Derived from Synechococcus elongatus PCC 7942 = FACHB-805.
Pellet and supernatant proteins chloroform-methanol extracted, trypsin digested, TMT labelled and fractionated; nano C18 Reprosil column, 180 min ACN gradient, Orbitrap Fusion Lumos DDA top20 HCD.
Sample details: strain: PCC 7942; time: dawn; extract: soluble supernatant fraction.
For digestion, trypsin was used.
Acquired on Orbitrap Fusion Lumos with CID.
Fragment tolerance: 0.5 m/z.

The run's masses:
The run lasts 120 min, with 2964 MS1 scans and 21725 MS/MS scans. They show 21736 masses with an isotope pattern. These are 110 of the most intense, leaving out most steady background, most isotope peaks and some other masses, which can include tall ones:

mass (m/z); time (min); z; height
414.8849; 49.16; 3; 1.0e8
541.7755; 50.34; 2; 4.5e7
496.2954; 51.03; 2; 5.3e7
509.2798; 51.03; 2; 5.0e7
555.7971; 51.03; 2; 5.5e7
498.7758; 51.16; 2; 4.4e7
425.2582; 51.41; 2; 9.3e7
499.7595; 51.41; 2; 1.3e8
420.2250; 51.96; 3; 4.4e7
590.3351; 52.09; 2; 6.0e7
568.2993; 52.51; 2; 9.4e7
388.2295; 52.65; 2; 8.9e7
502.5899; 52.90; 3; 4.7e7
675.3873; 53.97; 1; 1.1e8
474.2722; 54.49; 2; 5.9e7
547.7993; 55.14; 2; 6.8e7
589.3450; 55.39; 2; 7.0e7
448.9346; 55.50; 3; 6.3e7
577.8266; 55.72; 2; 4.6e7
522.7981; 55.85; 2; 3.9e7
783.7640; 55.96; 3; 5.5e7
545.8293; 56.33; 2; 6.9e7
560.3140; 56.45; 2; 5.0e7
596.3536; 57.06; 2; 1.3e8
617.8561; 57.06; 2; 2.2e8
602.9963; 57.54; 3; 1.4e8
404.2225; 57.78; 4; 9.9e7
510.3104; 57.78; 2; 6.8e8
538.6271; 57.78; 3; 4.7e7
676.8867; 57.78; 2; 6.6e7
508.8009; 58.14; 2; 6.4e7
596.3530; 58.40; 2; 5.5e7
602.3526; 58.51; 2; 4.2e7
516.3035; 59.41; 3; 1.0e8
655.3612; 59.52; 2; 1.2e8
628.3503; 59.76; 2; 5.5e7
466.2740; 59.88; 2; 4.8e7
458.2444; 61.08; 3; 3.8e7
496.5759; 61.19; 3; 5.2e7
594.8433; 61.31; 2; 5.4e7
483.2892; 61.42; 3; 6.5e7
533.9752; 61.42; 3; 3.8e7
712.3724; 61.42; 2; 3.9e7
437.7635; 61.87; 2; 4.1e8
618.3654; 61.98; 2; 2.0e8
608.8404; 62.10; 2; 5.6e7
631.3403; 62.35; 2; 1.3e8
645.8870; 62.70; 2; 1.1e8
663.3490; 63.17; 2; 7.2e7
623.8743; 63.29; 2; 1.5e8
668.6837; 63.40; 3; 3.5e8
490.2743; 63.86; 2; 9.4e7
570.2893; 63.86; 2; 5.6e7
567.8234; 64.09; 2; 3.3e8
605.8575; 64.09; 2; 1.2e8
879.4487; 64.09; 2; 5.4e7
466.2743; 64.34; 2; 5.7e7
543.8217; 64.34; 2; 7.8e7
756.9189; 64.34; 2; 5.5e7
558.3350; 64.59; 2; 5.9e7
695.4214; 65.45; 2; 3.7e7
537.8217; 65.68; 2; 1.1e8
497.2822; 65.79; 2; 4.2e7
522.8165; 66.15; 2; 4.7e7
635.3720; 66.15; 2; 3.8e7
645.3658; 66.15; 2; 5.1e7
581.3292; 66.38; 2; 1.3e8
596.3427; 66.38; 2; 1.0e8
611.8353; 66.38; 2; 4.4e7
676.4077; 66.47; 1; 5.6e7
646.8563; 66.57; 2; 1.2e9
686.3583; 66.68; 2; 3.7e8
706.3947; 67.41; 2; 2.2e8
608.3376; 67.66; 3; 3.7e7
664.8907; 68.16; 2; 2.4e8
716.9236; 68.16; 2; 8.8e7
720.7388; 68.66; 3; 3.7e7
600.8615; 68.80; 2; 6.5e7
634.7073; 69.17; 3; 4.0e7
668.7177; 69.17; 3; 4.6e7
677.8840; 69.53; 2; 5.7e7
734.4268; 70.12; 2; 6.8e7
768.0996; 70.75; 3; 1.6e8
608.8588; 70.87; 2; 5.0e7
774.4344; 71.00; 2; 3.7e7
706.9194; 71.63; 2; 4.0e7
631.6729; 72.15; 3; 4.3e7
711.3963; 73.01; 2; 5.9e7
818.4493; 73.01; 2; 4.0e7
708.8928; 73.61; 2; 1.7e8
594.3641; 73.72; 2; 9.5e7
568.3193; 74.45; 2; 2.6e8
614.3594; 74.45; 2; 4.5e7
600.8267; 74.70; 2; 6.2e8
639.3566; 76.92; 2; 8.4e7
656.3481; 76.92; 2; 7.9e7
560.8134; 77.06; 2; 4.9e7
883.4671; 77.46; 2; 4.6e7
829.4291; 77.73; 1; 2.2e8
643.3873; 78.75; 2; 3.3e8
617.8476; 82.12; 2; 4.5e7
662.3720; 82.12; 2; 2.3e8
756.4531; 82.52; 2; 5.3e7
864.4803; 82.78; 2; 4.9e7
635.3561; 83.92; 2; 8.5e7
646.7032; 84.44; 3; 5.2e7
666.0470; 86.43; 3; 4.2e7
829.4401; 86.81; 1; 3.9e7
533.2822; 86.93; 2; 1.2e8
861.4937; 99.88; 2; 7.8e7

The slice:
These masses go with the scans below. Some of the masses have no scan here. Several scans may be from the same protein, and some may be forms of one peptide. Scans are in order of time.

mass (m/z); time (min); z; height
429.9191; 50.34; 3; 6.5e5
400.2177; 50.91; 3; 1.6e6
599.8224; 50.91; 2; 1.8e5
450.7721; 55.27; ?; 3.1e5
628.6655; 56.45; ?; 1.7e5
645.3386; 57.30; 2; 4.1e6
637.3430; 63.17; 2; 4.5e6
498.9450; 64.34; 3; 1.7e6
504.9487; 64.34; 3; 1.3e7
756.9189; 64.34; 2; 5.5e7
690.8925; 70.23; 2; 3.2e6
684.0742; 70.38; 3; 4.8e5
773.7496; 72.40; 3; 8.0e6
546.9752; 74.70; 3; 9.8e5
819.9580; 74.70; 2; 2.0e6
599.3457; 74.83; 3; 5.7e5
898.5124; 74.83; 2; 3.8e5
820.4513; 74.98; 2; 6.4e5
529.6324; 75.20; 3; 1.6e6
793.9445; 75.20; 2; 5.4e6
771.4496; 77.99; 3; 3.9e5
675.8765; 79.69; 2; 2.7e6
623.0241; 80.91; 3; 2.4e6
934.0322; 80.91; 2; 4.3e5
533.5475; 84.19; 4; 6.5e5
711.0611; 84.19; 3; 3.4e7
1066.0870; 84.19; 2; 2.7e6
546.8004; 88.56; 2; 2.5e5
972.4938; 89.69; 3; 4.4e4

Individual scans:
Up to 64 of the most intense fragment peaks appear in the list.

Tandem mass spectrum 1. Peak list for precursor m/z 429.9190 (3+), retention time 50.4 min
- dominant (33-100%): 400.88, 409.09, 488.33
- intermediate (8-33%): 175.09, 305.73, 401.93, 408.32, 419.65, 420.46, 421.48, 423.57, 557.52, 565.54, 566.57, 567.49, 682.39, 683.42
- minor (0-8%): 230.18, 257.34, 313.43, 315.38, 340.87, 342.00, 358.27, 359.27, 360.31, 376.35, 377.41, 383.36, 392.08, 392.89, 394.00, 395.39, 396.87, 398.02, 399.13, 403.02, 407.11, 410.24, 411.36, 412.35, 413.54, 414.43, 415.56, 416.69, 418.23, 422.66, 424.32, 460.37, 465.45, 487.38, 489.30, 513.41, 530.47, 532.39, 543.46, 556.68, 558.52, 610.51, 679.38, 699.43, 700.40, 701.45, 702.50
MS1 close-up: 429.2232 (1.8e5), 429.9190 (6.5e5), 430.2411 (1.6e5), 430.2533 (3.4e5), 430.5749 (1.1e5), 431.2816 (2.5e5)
Best match: (+229.16)-EEPGNK(+229.16)R
Confidence in the match: 90%
Peak identities:
| m/z | ion |
|---|---|
| 175.09 | y1 |
| 359.27 | b1 |
| 400.88 | y5++ |
| 488.33 | b2 |
| 489.30 | b2 isotope |
| 532.39 | y2 |
| 557.52 | b6++ |

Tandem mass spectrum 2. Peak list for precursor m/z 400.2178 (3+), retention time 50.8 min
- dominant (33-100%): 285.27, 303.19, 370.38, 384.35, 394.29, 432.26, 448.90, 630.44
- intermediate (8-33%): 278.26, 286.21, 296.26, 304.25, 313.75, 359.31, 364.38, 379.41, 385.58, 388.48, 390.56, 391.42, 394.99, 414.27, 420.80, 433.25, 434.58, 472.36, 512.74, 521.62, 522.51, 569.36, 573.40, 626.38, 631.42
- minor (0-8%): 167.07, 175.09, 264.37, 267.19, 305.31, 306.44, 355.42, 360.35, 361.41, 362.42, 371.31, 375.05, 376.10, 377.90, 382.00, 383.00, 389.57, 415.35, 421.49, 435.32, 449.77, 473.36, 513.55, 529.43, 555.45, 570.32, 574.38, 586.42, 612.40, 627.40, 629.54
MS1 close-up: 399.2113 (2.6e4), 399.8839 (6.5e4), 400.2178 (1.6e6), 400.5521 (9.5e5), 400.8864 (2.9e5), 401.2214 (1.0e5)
Best match: (+229.16)-ELTGHEQR
Confidence in the match: 99%
Peak identities:
| m/z | ion |
|---|---|
| 175.09 | y1 |
| 285.27 | y4++ or y2-H2O |
| 303.19 | y2 |
| 313.75 | y5++ |
| 359.31 | b1 |
| 360.35 | b1 isotope |
| 364.38 | y6++ |
| 384.35 | b5++ |
| 394.29 | prec-H2O+++ |
| 414.27 | y3-H2O |
| 420.80 | y7++ |
| 432.26 | y3 |
| 433.25 | y3 isotope |
| 448.90 | b6++ |
| 472.36 | b2 |
| 473.36 | b2 isotope |
| 512.74 | b7++ |
| 569.36 | y4 |
| 570.32 | y4 isotope |
| 573.40 | b3 |
| 574.38 | b3 isotope |
| 612.40 | b4-H2O |
| 626.38 | y5 |
| 627.40 | y5 isotope |
| 630.44 | b4 |
| 631.42 | b4 isotope |

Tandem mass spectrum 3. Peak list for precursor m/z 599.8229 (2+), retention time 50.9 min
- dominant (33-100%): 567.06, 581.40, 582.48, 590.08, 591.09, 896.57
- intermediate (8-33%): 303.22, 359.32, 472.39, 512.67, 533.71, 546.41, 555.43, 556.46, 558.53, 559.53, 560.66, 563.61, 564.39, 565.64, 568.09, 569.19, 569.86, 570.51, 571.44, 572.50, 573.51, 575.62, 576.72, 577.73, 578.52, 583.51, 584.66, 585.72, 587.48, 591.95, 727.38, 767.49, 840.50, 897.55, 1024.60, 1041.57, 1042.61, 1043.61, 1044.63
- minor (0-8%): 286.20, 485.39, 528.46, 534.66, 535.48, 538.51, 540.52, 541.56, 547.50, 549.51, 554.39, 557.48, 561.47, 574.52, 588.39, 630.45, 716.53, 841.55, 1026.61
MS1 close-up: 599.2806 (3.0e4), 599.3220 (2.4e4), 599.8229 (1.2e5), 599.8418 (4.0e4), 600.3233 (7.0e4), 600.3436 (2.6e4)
Same neutral mass as scan 2, in a different charge state and at about the same time. Shared peaks include scan 2's b1, b2, b4 and y2.
Best match: (+229.16)-ELTGHEQR
Confidence in the match: 99%
Peak identities:
| m/z | ion |
|---|---|
| 286.20 | y2-NH3 |
| 303.22 | y2 |
| 359.32 | b1 |
| 472.39 | b2 |
| 555.43 | b3-H2O |
| 591.09 | prec-H2O++ |
| 630.45 | b4 |
| 727.38 | y6 |
| 767.49 | b5 |
| 840.50 | y7 |
| 841.55 | y7 isotope |
| 896.57 | b6 |
| 897.55 | b6 isotope |
| 1024.60 | b7 |

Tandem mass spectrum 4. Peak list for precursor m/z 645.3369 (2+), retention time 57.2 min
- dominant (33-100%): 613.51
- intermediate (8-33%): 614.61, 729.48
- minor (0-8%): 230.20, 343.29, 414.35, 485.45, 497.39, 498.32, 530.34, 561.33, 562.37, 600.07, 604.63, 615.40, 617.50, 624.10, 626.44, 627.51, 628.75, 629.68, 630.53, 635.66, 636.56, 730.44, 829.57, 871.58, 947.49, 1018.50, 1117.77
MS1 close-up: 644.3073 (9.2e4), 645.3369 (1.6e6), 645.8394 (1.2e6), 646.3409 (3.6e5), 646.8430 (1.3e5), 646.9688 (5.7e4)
Best match: (+229.16)-LAAEDAAM(+15.99)PR
Confidence in the match: 99%
Peak identities:
| m/z | ion |
|---|---|
| 561.33 | y5 |
| 562.37 | y5 isotope |
| 636.56 | prec-H2O++ |
| 729.48 | b5 |
| 730.44 | b5 isotope |
| 1018.50 | b8 |

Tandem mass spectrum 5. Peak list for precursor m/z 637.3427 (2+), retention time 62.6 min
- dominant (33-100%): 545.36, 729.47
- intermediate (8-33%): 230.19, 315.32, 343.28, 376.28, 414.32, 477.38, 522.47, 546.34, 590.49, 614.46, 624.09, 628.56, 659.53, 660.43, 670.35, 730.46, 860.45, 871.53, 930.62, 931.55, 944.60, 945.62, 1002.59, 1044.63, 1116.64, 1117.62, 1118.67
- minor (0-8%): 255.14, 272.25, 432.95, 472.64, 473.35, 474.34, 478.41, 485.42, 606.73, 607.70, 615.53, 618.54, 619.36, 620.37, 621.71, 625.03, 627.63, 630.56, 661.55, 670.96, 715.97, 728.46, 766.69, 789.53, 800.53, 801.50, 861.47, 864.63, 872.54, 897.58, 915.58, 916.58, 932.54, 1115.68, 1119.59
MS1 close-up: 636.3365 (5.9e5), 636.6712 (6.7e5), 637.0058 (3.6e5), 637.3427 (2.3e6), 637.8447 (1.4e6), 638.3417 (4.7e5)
Relative to scan 4, this peptide measures about 15.99 Da lighter. Recurring here: that scan's b5. Shifted by that mass: scan 4's b8 to 1002.59, y5 to 545.36.
Best match: (+229.16)-LAAEDAAMPR
Confidence in the match: 99%
Peak identities:
| m/z | ion |
|---|---|
| 255.14 | y2-NH3 |
| 272.25 | y2 |
| 315.32 | a1 |
| 343.28 | b1 |
| 414.32 | b2 |
| 474.34 | y4 |
| 485.42 | b3 |
| 545.36 | y5 |
| 546.34 | y5 isotope |
| 614.46 | b4 |
| 615.53 | b4 isotope |
| 628.56 | prec-H2O++ |
| 660.43 | y6 |
| 661.55 | y6 isotope |
| 729.47 | b5 |
| 730.46 | b5 isotope |
| 789.53 | y7 |
| 800.53 | b6 |
| 801.50 | b6 isotope |
| 860.45 | y8 |
| 861.47 | y8 isotope |
| 871.53 | b7 |
| 872.54 | b7 isotope |
| 931.55 | y9 |
| 932.54 | y9 isotope |
| 1002.59 | b8 |

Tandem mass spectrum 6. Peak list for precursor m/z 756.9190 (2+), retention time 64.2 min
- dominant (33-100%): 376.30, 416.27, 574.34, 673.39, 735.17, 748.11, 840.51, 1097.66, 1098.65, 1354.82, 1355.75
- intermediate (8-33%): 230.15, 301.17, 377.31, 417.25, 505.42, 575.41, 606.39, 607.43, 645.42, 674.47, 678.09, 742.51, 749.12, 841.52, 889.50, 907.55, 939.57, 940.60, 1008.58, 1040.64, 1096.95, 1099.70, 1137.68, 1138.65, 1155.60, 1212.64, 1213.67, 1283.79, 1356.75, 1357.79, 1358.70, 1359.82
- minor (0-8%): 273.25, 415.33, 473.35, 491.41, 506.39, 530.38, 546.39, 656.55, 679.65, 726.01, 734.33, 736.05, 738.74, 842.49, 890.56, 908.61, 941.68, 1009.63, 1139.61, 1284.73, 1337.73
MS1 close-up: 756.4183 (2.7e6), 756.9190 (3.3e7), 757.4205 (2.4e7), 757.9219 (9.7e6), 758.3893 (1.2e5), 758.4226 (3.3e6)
Best match: (+229.16)-ADGTVSFTEK(+229.16)
Confidence in the match: 99%
Peak identities:
| m/z | ion |
|---|---|
| 273.25 | a1 |
| 301.17 | b1 |
| 376.30 | y1 |
| 377.31 | y1 isotope |
| 416.27 | b2 |
| 417.25 | b2 isotope |
| 473.35 | b3 |
| 505.42 | y2 |
| 506.39 | y2 isotope |
| 546.39 | a4 |
| 574.34 | b4 |
| 575.41 | b4 isotope |
| 606.39 | y3 |
| 607.43 | y3 isotope |
| 645.42 | a5 |
| 673.39 | b5 |
| 674.47 | b5 isotope |
| 742.51 | b6-H2O |
| 748.11 | prec-H2O++ |
| 840.51 | y5 |
| 841.52 | y5 isotope |
| 889.50 | b7-H2O |
| 890.56 | b7-H2O isotope |
| 907.55 | b7 |
| 908.61 | b7 isotope |
| 939.57 | y6 |
| 940.60 | y6 isotope |
| 1008.58 | b8 |
| 1009.63 | b8 isotope |
| 1040.64 | y7 |
| 1097.66 | y8 |
| 1098.65 | y8 isotope |
| 1137.68 | b9 |
| 1138.65 | b9 isotope |
| 1212.64 | y9 |
| 1213.67 | y9 isotope |

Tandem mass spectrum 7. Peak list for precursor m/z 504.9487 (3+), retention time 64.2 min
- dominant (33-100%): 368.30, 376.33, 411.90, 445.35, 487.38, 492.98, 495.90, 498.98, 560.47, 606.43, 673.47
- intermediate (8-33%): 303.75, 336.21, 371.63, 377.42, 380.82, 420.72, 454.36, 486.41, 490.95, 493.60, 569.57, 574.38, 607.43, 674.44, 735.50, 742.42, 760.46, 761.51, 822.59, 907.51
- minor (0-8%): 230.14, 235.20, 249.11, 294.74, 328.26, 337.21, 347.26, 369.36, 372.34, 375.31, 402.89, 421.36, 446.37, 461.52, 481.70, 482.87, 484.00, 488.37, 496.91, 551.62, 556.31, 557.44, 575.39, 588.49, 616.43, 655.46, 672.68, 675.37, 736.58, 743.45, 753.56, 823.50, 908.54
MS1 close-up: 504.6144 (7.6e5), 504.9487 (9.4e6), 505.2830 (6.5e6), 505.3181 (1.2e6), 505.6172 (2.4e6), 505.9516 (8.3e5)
The same neutral mass as scan 6, at another charge and at about the same time. Recurring here: that scan's b4, b5, b7, y1 and y3.
Best match: (+229.16)-ADGTVSFTEK(+229.16)
Confidence in the match: 99%
Peak identities:
| m/z | ion |
|---|---|
| 303.75 | y3++ |
| 328.26 | b5-H2O++ |
| 376.33 | y1 |
| 377.42 | y1 isotope |
| 380.82 | b6++ |
| 420.72 | y5++ |
| 445.35 | a3 |
| 454.36 | b7++ |
| 487.38 | y2-H2O |
| 495.90 | b8-H2O++ |
| 498.98 | prec-H2O+++ |
| 556.31 | b4-H2O |
| 557.44 | b4-H2O isotope |
| 560.47 | b9-H2O++ |
| 569.57 | b9++ |
| 574.38 | b4 |
| 575.39 | b4 isotope |
| 588.49 | y3-H2O |
| 606.43 | y3 |
| 607.43 | y3 isotope |
| 655.46 | b5-H2O |
| 673.47 | b5 |
| 674.44 | b5 isotope |
| 735.50 | y4-H2O |
| 736.58 | y4-H2O isotope |
| 742.42 | b6-H2O |
| 743.45 | b6-H2O isotope |
| 753.56 | y4 |
| 760.46 | b6 |
| 761.51 | b6 isotope |
| 907.51 | b7 |
| 908.54 | b7 isotope |

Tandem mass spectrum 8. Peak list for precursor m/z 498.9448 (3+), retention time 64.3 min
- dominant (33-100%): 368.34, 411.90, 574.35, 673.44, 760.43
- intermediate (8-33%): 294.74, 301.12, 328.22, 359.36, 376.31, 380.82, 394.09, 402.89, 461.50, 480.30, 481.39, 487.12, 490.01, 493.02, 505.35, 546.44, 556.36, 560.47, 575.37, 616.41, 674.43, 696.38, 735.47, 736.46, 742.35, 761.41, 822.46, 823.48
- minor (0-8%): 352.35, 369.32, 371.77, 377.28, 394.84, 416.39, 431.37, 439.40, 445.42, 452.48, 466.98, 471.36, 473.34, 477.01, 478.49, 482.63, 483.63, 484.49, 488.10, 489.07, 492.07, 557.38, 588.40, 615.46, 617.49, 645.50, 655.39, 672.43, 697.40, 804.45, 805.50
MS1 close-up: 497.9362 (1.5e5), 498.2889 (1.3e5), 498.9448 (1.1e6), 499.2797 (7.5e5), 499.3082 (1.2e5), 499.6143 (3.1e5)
Compared with scan 6, this peptide measures about 18.01 Da lighter. The peaks in common include that scan's b1, b2, b3, b4, b5, y1 and y2. Moved by the same mass: that scan's y3 to 588.40, y5 to 822.46.
Best match: (+229.16)-ADGTVSFT(-18.01)EK(+229.16)
Confidence in the match: 70%
Lower-ranked matches: (+229.16)-ADGTVSFTE(-18.01)K(+229.16), 20%
These differ only in where the modification sits.
Peak identities, assuming the first:
| m/z | ion |
|---|---|
| 294.74 | y3++ |
| 301.12 | b1 |
| 328.22 | b5-H2O++ |
| 368.34 | y4++ |
| 376.31 | y1 |
| 377.28 | y1 isotope |
| 380.82 | b6++ |
| 402.89 | y5-H2O++ |
| 411.90 | y5++ |
| 416.39 | b2 |
| 461.50 | y6++ |
| 473.34 | b3 |
| 493.02 | prec-H2O+++ |
| 505.35 | y2 |
| 556.36 | b4-H2O |
| 557.38 | b4-H2O isotope |
| 560.47 | b9++ |
| 574.35 | b4 |
| 575.37 | b4 isotope |
| 588.40 | y3 |
| 655.39 | b5-H2O |
| 673.44 | b5 |
| 674.43 | b5 isotope |
| 735.47 | y4 |
| 736.46 | y4 isotope |
| 760.43 | b6 |
| 761.41 | b6 isotope |
| 822.46 | y5 |
| 823.48 | y5 isotope |

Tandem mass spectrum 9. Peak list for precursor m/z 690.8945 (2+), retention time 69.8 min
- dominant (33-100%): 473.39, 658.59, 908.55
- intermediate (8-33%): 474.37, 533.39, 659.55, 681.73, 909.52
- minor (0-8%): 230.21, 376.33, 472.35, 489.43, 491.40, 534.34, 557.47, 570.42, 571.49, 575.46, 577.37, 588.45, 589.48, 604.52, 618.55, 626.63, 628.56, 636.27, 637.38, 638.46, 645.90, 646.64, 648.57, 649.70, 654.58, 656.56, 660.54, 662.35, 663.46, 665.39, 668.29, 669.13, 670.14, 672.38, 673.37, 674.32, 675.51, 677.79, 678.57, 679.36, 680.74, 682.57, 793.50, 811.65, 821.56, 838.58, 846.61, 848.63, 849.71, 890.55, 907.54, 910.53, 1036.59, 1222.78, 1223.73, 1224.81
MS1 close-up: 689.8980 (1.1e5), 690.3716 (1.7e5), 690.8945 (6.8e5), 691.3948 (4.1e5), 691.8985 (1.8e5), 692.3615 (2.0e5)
Best match: (+229.16)-TSN(+0.98)FLDPK(+229.16)
Confidence in the match: 90%
Peak identities:
| m/z | ion |
|---|---|
| 376.33 | y1 |
| 473.39 | y2 |
| 474.37 | y2 isotope |
| 533.39 | b3 |
| 534.34 | b3 isotope |
| 588.45 | y3 |
| 662.35 | b4-H2O |
| 681.73 | prec-H2O++ |
| 793.50 | b5 |
| 848.63 | y5 |
| 849.71 | y5 isotope |
| 890.55 | b6-H2O |
| 908.55 | b6 |
| 909.52 | b6 isotope |

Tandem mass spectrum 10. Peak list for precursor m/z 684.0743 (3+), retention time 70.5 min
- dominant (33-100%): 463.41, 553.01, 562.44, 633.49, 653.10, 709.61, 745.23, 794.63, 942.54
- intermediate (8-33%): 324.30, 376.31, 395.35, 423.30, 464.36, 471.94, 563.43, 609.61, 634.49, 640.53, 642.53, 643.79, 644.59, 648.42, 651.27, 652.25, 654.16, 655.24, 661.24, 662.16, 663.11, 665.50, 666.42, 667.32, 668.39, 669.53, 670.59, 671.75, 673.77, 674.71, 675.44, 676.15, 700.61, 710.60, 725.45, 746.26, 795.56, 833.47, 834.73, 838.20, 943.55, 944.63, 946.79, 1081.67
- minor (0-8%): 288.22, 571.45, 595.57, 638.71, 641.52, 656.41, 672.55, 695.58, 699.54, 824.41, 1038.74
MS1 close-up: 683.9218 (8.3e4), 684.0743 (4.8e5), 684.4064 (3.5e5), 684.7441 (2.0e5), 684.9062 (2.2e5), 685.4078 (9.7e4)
Best match: (+229.16)-RFVTGQGEISLAVSK(+229.16)
Confidence in the match: 98%
Peak identities:
| m/z | ion |
|---|---|
| 376.31 | y1 |
| 463.41 | y2 |
| 464.36 | y2 isotope |
| 553.01 | b8++ |
| 562.44 | y3 |
| 563.43 | y3 isotope |
| 609.61 | b9++ |
| 633.49 | y4 |
| 634.49 | y4 isotope |
| 653.10 | b10++ |
| 700.61 | b11-H2O++ |
| 709.61 | b11++ |
| 745.23 | b12++ |
| 794.63 | b13++ |
| 833.47 | y6 or y14++ |
| 838.20 | b14++ |
| 946.79 | y7 |

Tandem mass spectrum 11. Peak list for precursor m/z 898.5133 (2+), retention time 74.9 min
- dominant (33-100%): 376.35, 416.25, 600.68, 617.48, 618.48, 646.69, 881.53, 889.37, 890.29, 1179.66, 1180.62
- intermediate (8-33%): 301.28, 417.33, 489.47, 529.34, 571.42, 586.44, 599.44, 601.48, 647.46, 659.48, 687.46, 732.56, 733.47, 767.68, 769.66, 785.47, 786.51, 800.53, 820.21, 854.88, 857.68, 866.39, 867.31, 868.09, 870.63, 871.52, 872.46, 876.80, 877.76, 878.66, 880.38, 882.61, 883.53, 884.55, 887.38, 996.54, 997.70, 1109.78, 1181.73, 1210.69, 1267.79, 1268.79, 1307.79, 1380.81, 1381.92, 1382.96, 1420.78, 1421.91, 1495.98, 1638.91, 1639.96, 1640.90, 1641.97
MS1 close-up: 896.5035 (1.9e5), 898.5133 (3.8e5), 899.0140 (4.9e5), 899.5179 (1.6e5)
Best match: (+229.16)-ADLGTLTYDQIK(+229.16)
Confidence in the match: 99%
Peak identities:
| m/z | ion |
|---|---|
| 301.28 | b1 |
| 376.35 | y1 |
| 416.25 | b2 |
| 417.33 | b2 isotope |
| 489.47 | y2 |
| 529.34 | b3 |
| 586.44 | b4 |
| 599.44 | y3-H2O |
| 617.48 | y3 |
| 618.48 | y3 isotope |
| 659.48 | a5 |
| 687.46 | b5 |
| 732.56 | y4 |
| 800.53 | b6 |
| 883.53 | b7-H2O |
| 889.37 | prec-H2O++ |
| 996.54 | y6 |
| 997.70 | y6 isotope |
| 1109.78 | y7 |
| 1179.66 | b9 |
| 1180.62 | b9 isotope |
| 1210.69 | y8 |
| 1267.79 | y9 |
| 1268.79 | y9 isotope |
| 1307.79 | b10 |
| 1380.81 | y10 |
| 1381.92 | y10 isotope |
| 1420.78 | b11 |
| 1421.91 | b11 isotope |
| 1495.98 | y11 |

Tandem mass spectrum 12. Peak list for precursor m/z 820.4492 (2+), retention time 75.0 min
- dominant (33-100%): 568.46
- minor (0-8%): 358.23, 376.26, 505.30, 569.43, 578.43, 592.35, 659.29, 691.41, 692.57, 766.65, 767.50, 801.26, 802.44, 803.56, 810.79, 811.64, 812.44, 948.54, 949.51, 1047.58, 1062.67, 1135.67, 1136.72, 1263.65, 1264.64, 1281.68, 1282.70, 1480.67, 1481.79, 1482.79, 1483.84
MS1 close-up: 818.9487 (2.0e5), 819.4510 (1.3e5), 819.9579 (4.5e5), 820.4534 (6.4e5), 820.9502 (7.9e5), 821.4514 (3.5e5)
Best match: (+229.16)-Q(+0.98)SFVQELSDK(+229.16)
Confidence in the match: 45%
Peak identities:
| m/z | ion |
|---|---|
| 358.23 | y1-H2O |
| 376.26 | y1 |
| 691.41 | y4 |
| 692.57 | y4 isotope |
| 811.64 | prec-H2O++ |
| 948.54 | y6 |
| 1263.65 | y9-H2O |

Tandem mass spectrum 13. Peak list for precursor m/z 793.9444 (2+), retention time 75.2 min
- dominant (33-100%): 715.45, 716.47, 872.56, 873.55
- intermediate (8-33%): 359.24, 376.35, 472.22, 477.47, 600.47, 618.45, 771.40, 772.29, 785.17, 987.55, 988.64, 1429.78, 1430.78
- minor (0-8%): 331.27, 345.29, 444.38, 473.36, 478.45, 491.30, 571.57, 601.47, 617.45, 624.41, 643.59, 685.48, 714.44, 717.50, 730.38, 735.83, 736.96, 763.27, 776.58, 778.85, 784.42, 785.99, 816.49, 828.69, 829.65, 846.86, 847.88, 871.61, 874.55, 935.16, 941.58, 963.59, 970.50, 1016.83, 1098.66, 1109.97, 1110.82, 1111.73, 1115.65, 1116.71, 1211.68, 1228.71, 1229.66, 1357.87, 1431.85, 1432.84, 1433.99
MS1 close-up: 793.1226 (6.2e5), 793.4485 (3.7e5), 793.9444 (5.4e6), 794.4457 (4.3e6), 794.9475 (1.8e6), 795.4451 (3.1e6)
Best match: (+229.16)-ELQN(+0.98)TFFTK(+229.16)
Confidence in the match: 98%
Peak identities:
| m/z | ion |
|---|---|
| 331.27 | a1 |
| 359.24 | b1 |
| 376.35 | y1 |
| 444.38 | a2 |
| 472.22 | b2 |
| 473.36 | b2 isotope |
| 477.47 | y2 |
| 478.45 | y2 isotope |
| 600.47 | b3 |
| 601.47 | b3 isotope |
| 624.41 | y3 |
| 715.45 | b4 |
| 716.47 | b4 isotope |
| 771.40 | y4 |
| 785.17 | prec-H2O++ |
| 816.49 | b5 |
| 872.56 | y5 |
| 873.55 | y5 isotope |
| 963.59 | b6 |
| 970.50 | y6-NH3 |
| 987.55 | y6 |
| 988.64 | y6 isotope |
| 1098.66 | y7-NH3 |
| 1115.65 | y7 |
| 1116.71 | y7 isotope |
| 1228.71 | y8 |
| 1229.66 | y8 isotope |

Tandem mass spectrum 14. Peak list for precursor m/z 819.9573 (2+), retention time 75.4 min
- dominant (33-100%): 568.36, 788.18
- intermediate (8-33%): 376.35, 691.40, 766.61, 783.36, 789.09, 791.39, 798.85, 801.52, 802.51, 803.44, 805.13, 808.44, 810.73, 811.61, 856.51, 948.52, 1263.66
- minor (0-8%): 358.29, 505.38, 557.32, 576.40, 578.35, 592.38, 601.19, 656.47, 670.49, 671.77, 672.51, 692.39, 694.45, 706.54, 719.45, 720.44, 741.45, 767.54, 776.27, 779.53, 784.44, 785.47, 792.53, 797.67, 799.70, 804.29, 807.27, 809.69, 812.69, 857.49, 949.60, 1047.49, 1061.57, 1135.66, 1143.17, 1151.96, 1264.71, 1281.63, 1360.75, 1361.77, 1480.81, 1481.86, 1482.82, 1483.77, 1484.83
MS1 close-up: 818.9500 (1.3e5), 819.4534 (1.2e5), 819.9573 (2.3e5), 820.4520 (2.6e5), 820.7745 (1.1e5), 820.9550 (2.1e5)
Best match: (+229.16)-QSFVQELSDK(+229.16)
Confidence in the match: 99%
Peak identities:
| m/z | ion |
|---|---|
| 376.35 | y1 |
| 578.35 | y3 |
| 592.38 | b3 |
| 691.40 | y4 or b4 |
| 791.39 | a5 |
| 801.52 | b5-H2O |
| 802.51 | b5-NH3 or y5-H2O |
| 810.73 | prec-H2O++ |
| 948.52 | y6 or b6 |
| 1061.57 | b7 |
| 1263.66 | b9 |
| 1281.63 | y9 |

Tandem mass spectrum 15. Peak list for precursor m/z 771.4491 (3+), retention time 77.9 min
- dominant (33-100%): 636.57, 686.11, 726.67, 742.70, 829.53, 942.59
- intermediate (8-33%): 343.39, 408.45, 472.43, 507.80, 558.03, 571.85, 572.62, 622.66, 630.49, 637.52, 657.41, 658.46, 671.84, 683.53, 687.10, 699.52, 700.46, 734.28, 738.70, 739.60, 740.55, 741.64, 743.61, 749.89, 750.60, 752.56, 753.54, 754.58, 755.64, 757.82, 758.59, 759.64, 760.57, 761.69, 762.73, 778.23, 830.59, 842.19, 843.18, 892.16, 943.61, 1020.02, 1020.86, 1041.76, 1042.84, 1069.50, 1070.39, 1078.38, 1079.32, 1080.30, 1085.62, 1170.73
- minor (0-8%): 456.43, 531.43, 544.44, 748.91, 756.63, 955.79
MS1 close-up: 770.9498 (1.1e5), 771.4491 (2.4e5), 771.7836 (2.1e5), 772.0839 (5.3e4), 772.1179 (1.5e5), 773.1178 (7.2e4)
Best match: (+229.16)-VK(+229.16)EQAQEVLAQVQEVR
Confidence in the match: 99%
Peak identities:
| m/z | ion |
|---|---|
| 408.45 | b3++ |
| 531.43 | y4 |
| 630.49 | y5 |
| 636.57 | b7++ |
| 686.11 | b8++ |
| 742.70 | b9++ |
| 758.59 | y6 |
| 778.23 | b10++ |
| 829.53 | y7 |
| 830.59 | y7 isotope |
| 842.19 | b11++ |
| 942.59 | y8 |
| 955.79 | b13++ |
| 1020.02 | b14++ |
| 1041.76 | y9 |
| 1042.84 | y9 isotope |
| 1170.73 | y10 |

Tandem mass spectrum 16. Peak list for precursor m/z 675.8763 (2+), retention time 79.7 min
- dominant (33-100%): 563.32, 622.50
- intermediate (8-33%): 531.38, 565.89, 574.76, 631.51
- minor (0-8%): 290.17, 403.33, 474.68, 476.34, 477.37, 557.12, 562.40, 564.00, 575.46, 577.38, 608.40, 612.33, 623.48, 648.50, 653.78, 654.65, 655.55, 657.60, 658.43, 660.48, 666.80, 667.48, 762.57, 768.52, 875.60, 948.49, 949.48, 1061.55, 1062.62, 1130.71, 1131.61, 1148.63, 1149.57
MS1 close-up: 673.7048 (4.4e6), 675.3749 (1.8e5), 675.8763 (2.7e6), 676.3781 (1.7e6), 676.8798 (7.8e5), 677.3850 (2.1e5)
Best match: (+229.16)-FVTGQGEISLA
Confidence in the match: 90%
Peak identities:
| m/z | ion |
|---|---|
| 290.17 | y3 |
| 476.34 | b2 |
| 477.37 | b2 isotope |
| 577.38 | b3 |
| 666.80 | prec-H2O++ |
| 875.60 | y9 |
| 948.49 | b7 |
| 949.48 | b7 isotope |
| 1061.55 | b8 |
| 1062.62 | b8 isotope |
| 1130.71 | b9-H2O |
| 1148.63 | b9 |
| 1149.57 | b9 isotope |

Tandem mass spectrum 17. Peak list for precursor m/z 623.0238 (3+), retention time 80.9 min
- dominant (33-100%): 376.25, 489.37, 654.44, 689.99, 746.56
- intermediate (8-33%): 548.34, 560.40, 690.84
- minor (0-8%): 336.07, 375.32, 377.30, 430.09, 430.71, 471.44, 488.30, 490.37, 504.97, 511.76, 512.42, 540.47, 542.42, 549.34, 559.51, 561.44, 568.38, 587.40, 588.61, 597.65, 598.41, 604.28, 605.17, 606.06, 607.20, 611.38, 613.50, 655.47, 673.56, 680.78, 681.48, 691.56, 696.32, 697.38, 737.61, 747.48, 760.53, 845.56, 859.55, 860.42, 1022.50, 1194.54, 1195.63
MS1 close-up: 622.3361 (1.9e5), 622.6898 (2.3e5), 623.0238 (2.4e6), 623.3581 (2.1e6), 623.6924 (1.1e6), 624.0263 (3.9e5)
Best match: (+229.16)-SSLDQVYGDLALK(+229.16)
Confidence in the match: 99%
Peak identities:
| m/z | ion |
|---|---|
| 376.25 | y1 |
| 377.30 | y1 isotope |
| 471.44 | y2-H2O |
| 489.37 | y2 |
| 490.37 | y2 isotope |
| 511.76 | b7++ |
| 542.42 | y3-H2O |
| 560.40 | y3 |
| 561.44 | y3 isotope |
| 654.44 | b10++ |
| 689.99 | b11++ |
| 746.56 | b12++ |
| 845.56 | y6 |
| 859.55 | b6 |
| 860.42 | b6 isotope |
| 1022.50 | b7 |
| 1194.54 | b9 |
| 1195.63 | b9 isotope |

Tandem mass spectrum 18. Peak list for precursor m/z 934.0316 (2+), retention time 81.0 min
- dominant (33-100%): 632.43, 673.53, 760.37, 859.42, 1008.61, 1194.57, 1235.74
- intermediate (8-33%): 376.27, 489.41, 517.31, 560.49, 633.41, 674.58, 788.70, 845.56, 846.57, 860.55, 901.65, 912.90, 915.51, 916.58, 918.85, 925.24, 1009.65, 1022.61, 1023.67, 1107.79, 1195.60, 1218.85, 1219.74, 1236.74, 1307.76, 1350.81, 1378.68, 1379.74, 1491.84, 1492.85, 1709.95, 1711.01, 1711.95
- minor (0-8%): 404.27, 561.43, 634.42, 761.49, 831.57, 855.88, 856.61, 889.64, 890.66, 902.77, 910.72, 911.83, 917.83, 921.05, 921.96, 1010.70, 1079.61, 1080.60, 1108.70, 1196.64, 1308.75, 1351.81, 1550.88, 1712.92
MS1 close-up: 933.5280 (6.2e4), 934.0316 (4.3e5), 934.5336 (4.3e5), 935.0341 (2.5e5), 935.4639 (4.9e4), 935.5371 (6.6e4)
Same neutral mass as scan 17, in a different charge state and at about the same time. Shared peaks include that scan's b6, b7, b9, y2, y3 and y6.
Best match: (+229.16)-SSLDQVYGDLALK(+229.16)
Confidence in the match: 99%
Peak identities:
| m/z | ion |
|---|---|
| 376.27 | y1 or a2 |
| 404.27 | b2 |
| 489.41 | y2 |
| 517.31 | b3 |
| 560.49 | y3 |
| 561.43 | y3 isotope |
| 632.43 | b4 |
| 633.41 | b4 isotope |
| 673.53 | y4 |
| 674.58 | y4 isotope |
| 760.37 | b5 |
| 761.49 | b5 isotope |
| 788.70 | y5 |
| 831.57 | a6 |
| 845.56 | y6 |
| 846.57 | y6 isotope |
| 859.42 | b6 |
| 860.55 | b6 isotope |
| 925.24 | prec-H2O++ |
| 1008.61 | y7 |
| 1009.65 | y7 isotope |
| 1022.61 | b7 |
| 1023.67 | b7 isotope |
| 1079.61 | b8 |
| 1107.79 | y8 |
| 1108.70 | y8 isotope |
| 1194.57 | b9 |
| 1195.60 | b9 isotope |
| 1235.74 | y9 |
| 1236.74 | y9 isotope |
| 1307.76 | b10 |
| 1308.75 | b10 isotope |
| 1350.81 | y10 |
| 1351.81 | y10 isotope |
| 1378.68 | b11 |
| 1379.74 | b11 isotope |
| 1491.84 | b12 |
| 1492.85 | b12 isotope |
| 1550.88 | y12 |

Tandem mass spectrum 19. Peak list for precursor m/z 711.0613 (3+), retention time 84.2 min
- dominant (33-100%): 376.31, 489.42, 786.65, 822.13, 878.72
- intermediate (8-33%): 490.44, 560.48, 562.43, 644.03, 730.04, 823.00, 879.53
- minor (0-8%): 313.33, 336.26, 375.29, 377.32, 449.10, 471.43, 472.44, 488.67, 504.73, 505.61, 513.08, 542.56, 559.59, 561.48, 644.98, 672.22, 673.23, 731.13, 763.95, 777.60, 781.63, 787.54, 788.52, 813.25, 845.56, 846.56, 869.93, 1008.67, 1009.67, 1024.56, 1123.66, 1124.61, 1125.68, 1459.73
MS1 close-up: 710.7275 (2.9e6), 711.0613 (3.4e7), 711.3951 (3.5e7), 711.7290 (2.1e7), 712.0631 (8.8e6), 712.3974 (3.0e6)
Relative to scan 17, the neutral mass is about 264.11 Da heavier. The peaks in common include scan 17's y1, y2, y3 and y6. Moved by the same mass, divided by the ion's charge: that scan's b6 to 1123.66 (b8 here), b7++ to 644.03 (b9++ here), b10++ to 786.65 (b12++ here), b11++ to 822.13 (b13++ here), b12++ to 878.72 (b14++ here).
Best match: (+229.16)-YTSSLDQVYGDLALK(+229.16)
Confidence in the match: 99%
Peak identities:
| m/z | ion |
|---|---|
| 376.31 | y1 |
| 377.32 | y1 isotope |
| 471.43 | y2-H2O |
| 472.44 | y2-H2O isotope |
| 489.42 | y2 |
| 490.44 | y2 isotope |
| 542.56 | y3-H2O |
| 560.48 | y3 |
| 561.48 | y3 isotope |
| 562.43 | b8++ |
| 644.03 | b9++ |
| 730.04 | b11++ |
| 786.65 | b12++ |
| 822.13 | b13++ |
| 845.56 | y6 |
| 846.56 | y6 isotope |
| 878.72 | b14++ |
| 1008.67 | y7 |
| 1009.67 | y7 isotope |
| 1024.56 | b7 |
| 1123.66 | b8 |
| 1124.61 | b8 isotope |

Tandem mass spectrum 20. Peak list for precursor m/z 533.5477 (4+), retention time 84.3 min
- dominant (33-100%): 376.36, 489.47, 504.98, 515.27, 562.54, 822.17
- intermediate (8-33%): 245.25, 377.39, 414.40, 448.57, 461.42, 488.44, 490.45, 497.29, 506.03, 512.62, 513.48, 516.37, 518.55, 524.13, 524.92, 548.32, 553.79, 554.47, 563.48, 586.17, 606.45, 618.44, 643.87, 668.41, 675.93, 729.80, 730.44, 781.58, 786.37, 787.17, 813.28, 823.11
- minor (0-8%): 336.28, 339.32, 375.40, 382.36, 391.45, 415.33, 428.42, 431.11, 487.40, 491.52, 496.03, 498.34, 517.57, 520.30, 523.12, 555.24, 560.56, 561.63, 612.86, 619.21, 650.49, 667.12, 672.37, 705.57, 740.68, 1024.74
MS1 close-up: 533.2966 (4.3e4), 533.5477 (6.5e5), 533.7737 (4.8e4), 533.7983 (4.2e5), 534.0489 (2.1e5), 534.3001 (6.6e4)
The same neutral mass as scan 19, in a different charge state and at about the same time. The peaks in common include scan 19's b8++, b9++, b11++, b12++, b13++, y1, y2 and y3.
Best match: (+229.16)-YTSSLDQVYGDLALK(+229.16)
Confidence in the match: 99%
Peak identities:
| m/z | ion |
|---|---|
| 245.25 | y2++ |
| 376.36 | y1 |
| 377.39 | y1 isotope |
| 489.47 | y2 |
| 490.45 | y2 isotope |
| 504.98 | y7++ |
| 554.47 | y8++ |
| 560.56 | y3 |
| 562.54 | b8++ |
| 618.44 | y9++ |
| 643.87 | b9++ |
| 650.49 | b4-H2O |
| 668.41 | b4 |
| 672.37 | b10++ |
| 675.93 | y10++ |
| 729.80 | b11++ |
| 781.58 | b5 |
| 786.37 | b12++ |
| 813.28 | b13-H2O++ |
| 822.17 | b13++ |
| 1024.74 | b7 |

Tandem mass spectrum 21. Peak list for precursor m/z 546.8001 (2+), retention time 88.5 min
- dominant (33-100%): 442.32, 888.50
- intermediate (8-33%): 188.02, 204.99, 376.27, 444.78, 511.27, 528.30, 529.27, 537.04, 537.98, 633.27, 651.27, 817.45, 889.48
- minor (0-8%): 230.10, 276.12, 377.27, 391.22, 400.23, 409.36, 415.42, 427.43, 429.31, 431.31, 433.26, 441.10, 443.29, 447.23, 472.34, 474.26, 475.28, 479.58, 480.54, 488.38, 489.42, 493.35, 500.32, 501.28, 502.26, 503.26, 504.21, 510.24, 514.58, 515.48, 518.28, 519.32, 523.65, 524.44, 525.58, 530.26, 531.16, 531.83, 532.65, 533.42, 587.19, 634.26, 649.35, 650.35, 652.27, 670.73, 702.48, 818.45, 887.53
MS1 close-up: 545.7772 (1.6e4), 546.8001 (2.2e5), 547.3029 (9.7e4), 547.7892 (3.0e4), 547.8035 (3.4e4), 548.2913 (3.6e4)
Best match: (+229.16)-LVPYDAW
Confidence in the match: 90%
Peak identities:
| m/z | ion |
|---|---|
| 188.02 | y1-NH3 |
| 204.99 | y1 |
| 276.12 | y2 |
| 391.22 | y3 |
| 442.32 | b2 |
| 443.29 | b2 isotope |
| 511.27 | a3 |
| 537.98 | prec-H2O++ |
| 633.27 | y5-H2O |
| 634.26 | y5-H2O isotope |
| 651.27 | y5 |
| 652.27 | y5 isotope |
| 702.48 | b4 |
| 817.45 | b5 |
| 818.45 | b5 isotope |
| 888.50 | b6 |
| 889.48 | b6 isotope |

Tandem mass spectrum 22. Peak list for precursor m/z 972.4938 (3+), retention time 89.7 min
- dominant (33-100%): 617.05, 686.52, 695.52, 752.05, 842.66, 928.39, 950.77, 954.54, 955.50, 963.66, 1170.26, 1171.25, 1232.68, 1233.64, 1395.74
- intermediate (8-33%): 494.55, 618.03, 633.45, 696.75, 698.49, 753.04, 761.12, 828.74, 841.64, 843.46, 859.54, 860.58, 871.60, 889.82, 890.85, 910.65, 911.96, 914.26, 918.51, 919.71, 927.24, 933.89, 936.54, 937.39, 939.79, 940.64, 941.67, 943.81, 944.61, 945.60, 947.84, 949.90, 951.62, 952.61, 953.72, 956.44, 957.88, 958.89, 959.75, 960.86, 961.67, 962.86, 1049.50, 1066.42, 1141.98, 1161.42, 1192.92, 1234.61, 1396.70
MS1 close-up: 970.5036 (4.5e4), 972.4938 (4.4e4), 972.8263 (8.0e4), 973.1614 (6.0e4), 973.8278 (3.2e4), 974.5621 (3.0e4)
Best match: (+229.16)-FHDSTGIVFSSLYPGC(+57.02)VADTPLFR
Confidence in the match: 90%
Peak identities:
| m/z | ion |
|---|---|
| 494.55 | b7++ |
| 617.05 | y11++ |
| 633.45 | y5 |
| 698.49 | y12++ or b4-H2O |
| 752.05 | b12-H2O++ |
| 761.12 | b12++ |
| 842.66 | b13++ |
| 910.65 | b15-H2O++ |
| 918.51 | y8 |
| 919.71 | b15++ |
| 1141.98 | b19++ |
| 1192.92 | b20++ or y22-H2O++ |
| 1232.68 | y11 |
| 1395.74 | y12 |
| 1396.70 | y12 isotope |

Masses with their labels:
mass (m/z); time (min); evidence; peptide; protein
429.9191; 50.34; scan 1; (+229.16)-EEPGNK(+229.16)R; psbO
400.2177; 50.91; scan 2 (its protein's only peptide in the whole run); (+229.16)-ELTGHEQR; dITP/XTP pyrophosphatase (Q31NS3) (rests on one peptide)
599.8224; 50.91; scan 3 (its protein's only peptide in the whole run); (+229.16)-ELTGHEQR; dITP/XTP pyrophosphatase (Q31NS3) (rests on one peptide)
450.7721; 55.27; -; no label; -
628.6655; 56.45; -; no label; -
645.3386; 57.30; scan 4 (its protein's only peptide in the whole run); (+229.16)-LAAEDAAM(+15.99)PR; Uncharacterized protein (Q31MB6) (rests on one peptide)
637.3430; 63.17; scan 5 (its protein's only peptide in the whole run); (+229.16)-LAAEDAAMPR; Uncharacterized protein (Q31MB6) (rests on one peptide)
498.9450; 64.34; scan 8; (+229.16)-ADGTVSFT(-18.01)EK(+229.16) (site uncertain); psbO
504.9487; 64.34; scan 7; (+229.16)-ADGTVSFTEK(+229.16); psbO
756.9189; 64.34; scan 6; (+229.16)-ADGTVSFTEK(+229.16); psbO
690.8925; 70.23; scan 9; (+229.16)-TSN(+0.98)FLDPK(+229.16); psbO
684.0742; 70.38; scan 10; (+229.16)-RFVTGQGEISLAVSK(+229.16); psbO
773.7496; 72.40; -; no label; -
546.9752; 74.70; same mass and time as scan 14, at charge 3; (+229.16)-QSFVQELSDK(+229.16); Protochlorophyllide reductase (Q935X4)
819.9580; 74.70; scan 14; (+229.16)-QSFVQELSDK(+229.16); Protochlorophyllide reductase (Q935X4)
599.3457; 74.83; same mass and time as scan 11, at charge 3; (+229.16)-ADLGTLTYDQIK(+229.16); psbO
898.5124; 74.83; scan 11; (+229.16)-ADLGTLTYDQIK(+229.16); psbO
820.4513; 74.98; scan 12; (+229.16)-Q(+0.98)SFVQELSDK(+229.16) (only a guess); Protochlorophyllide reductase (Q935X4), if the peptide is right
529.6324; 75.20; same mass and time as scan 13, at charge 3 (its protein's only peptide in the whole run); (+229.16)-ELQN(+0.98)TFFTK(+229.16); apcC (rests on one peptide)
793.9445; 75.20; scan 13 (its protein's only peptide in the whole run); (+229.16)-ELQN(+0.98)TFFTK(+229.16); apcC (rests on one peptide)
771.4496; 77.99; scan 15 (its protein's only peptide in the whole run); (+229.16)-VK(+229.16)EQAQEVLAQVQEVR; PRC-barrel domain-containing protein (Q31SD5) (rests on one peptide)
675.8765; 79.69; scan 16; (+229.16)-FVTGQGEISLA; psbO
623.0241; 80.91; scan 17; (+229.16)-SSLDQVYGDLALK(+229.16); psbO
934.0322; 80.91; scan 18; (+229.16)-SSLDQVYGDLALK(+229.16); psbO
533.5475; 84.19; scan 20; (+229.16)-YTSSLDQVYGDLALK(+229.16); psbO
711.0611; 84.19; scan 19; (+229.16)-YTSSLDQVYGDLALK(+229.16); psbO
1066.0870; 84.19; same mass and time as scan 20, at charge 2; (+229.16)-YTSSLDQVYGDLALK(+229.16); psbO
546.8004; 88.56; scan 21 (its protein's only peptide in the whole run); (+229.16)-LVPYDAW; apcC (rests on one peptide)
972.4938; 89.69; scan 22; (+229.16)-FHDSTGIVFSSLYPGC(+57.02)VADTPLFR; Protochlorophyllide reductase (Q935X4)

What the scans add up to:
- Scans 1, 6, 7, 8, 9, 10, 11, 16, 17, 18, 19 and 20: 8 peptides of Photosystem II extrinsic protein O (psbO, P11472). These scans cover residues 28-39, 82-88, 102-126, 181-188 and 218-232 of its 277 residues.
- Scans 13 and 21: 2 peptides of Phycobilisome 7.8 kDa linker polypeptide, allophycocyanin-associated, core (apcC, P06114). These scans cover residues 21-36 of its 67 residues.
- Scans 14 and 22: 2 peptides of Protochlorophyllide reductase (SEA0022, Q935X4). These scans cover residues 211-234 and 292-301 of its 321 residues. Scan 12 may belong here too.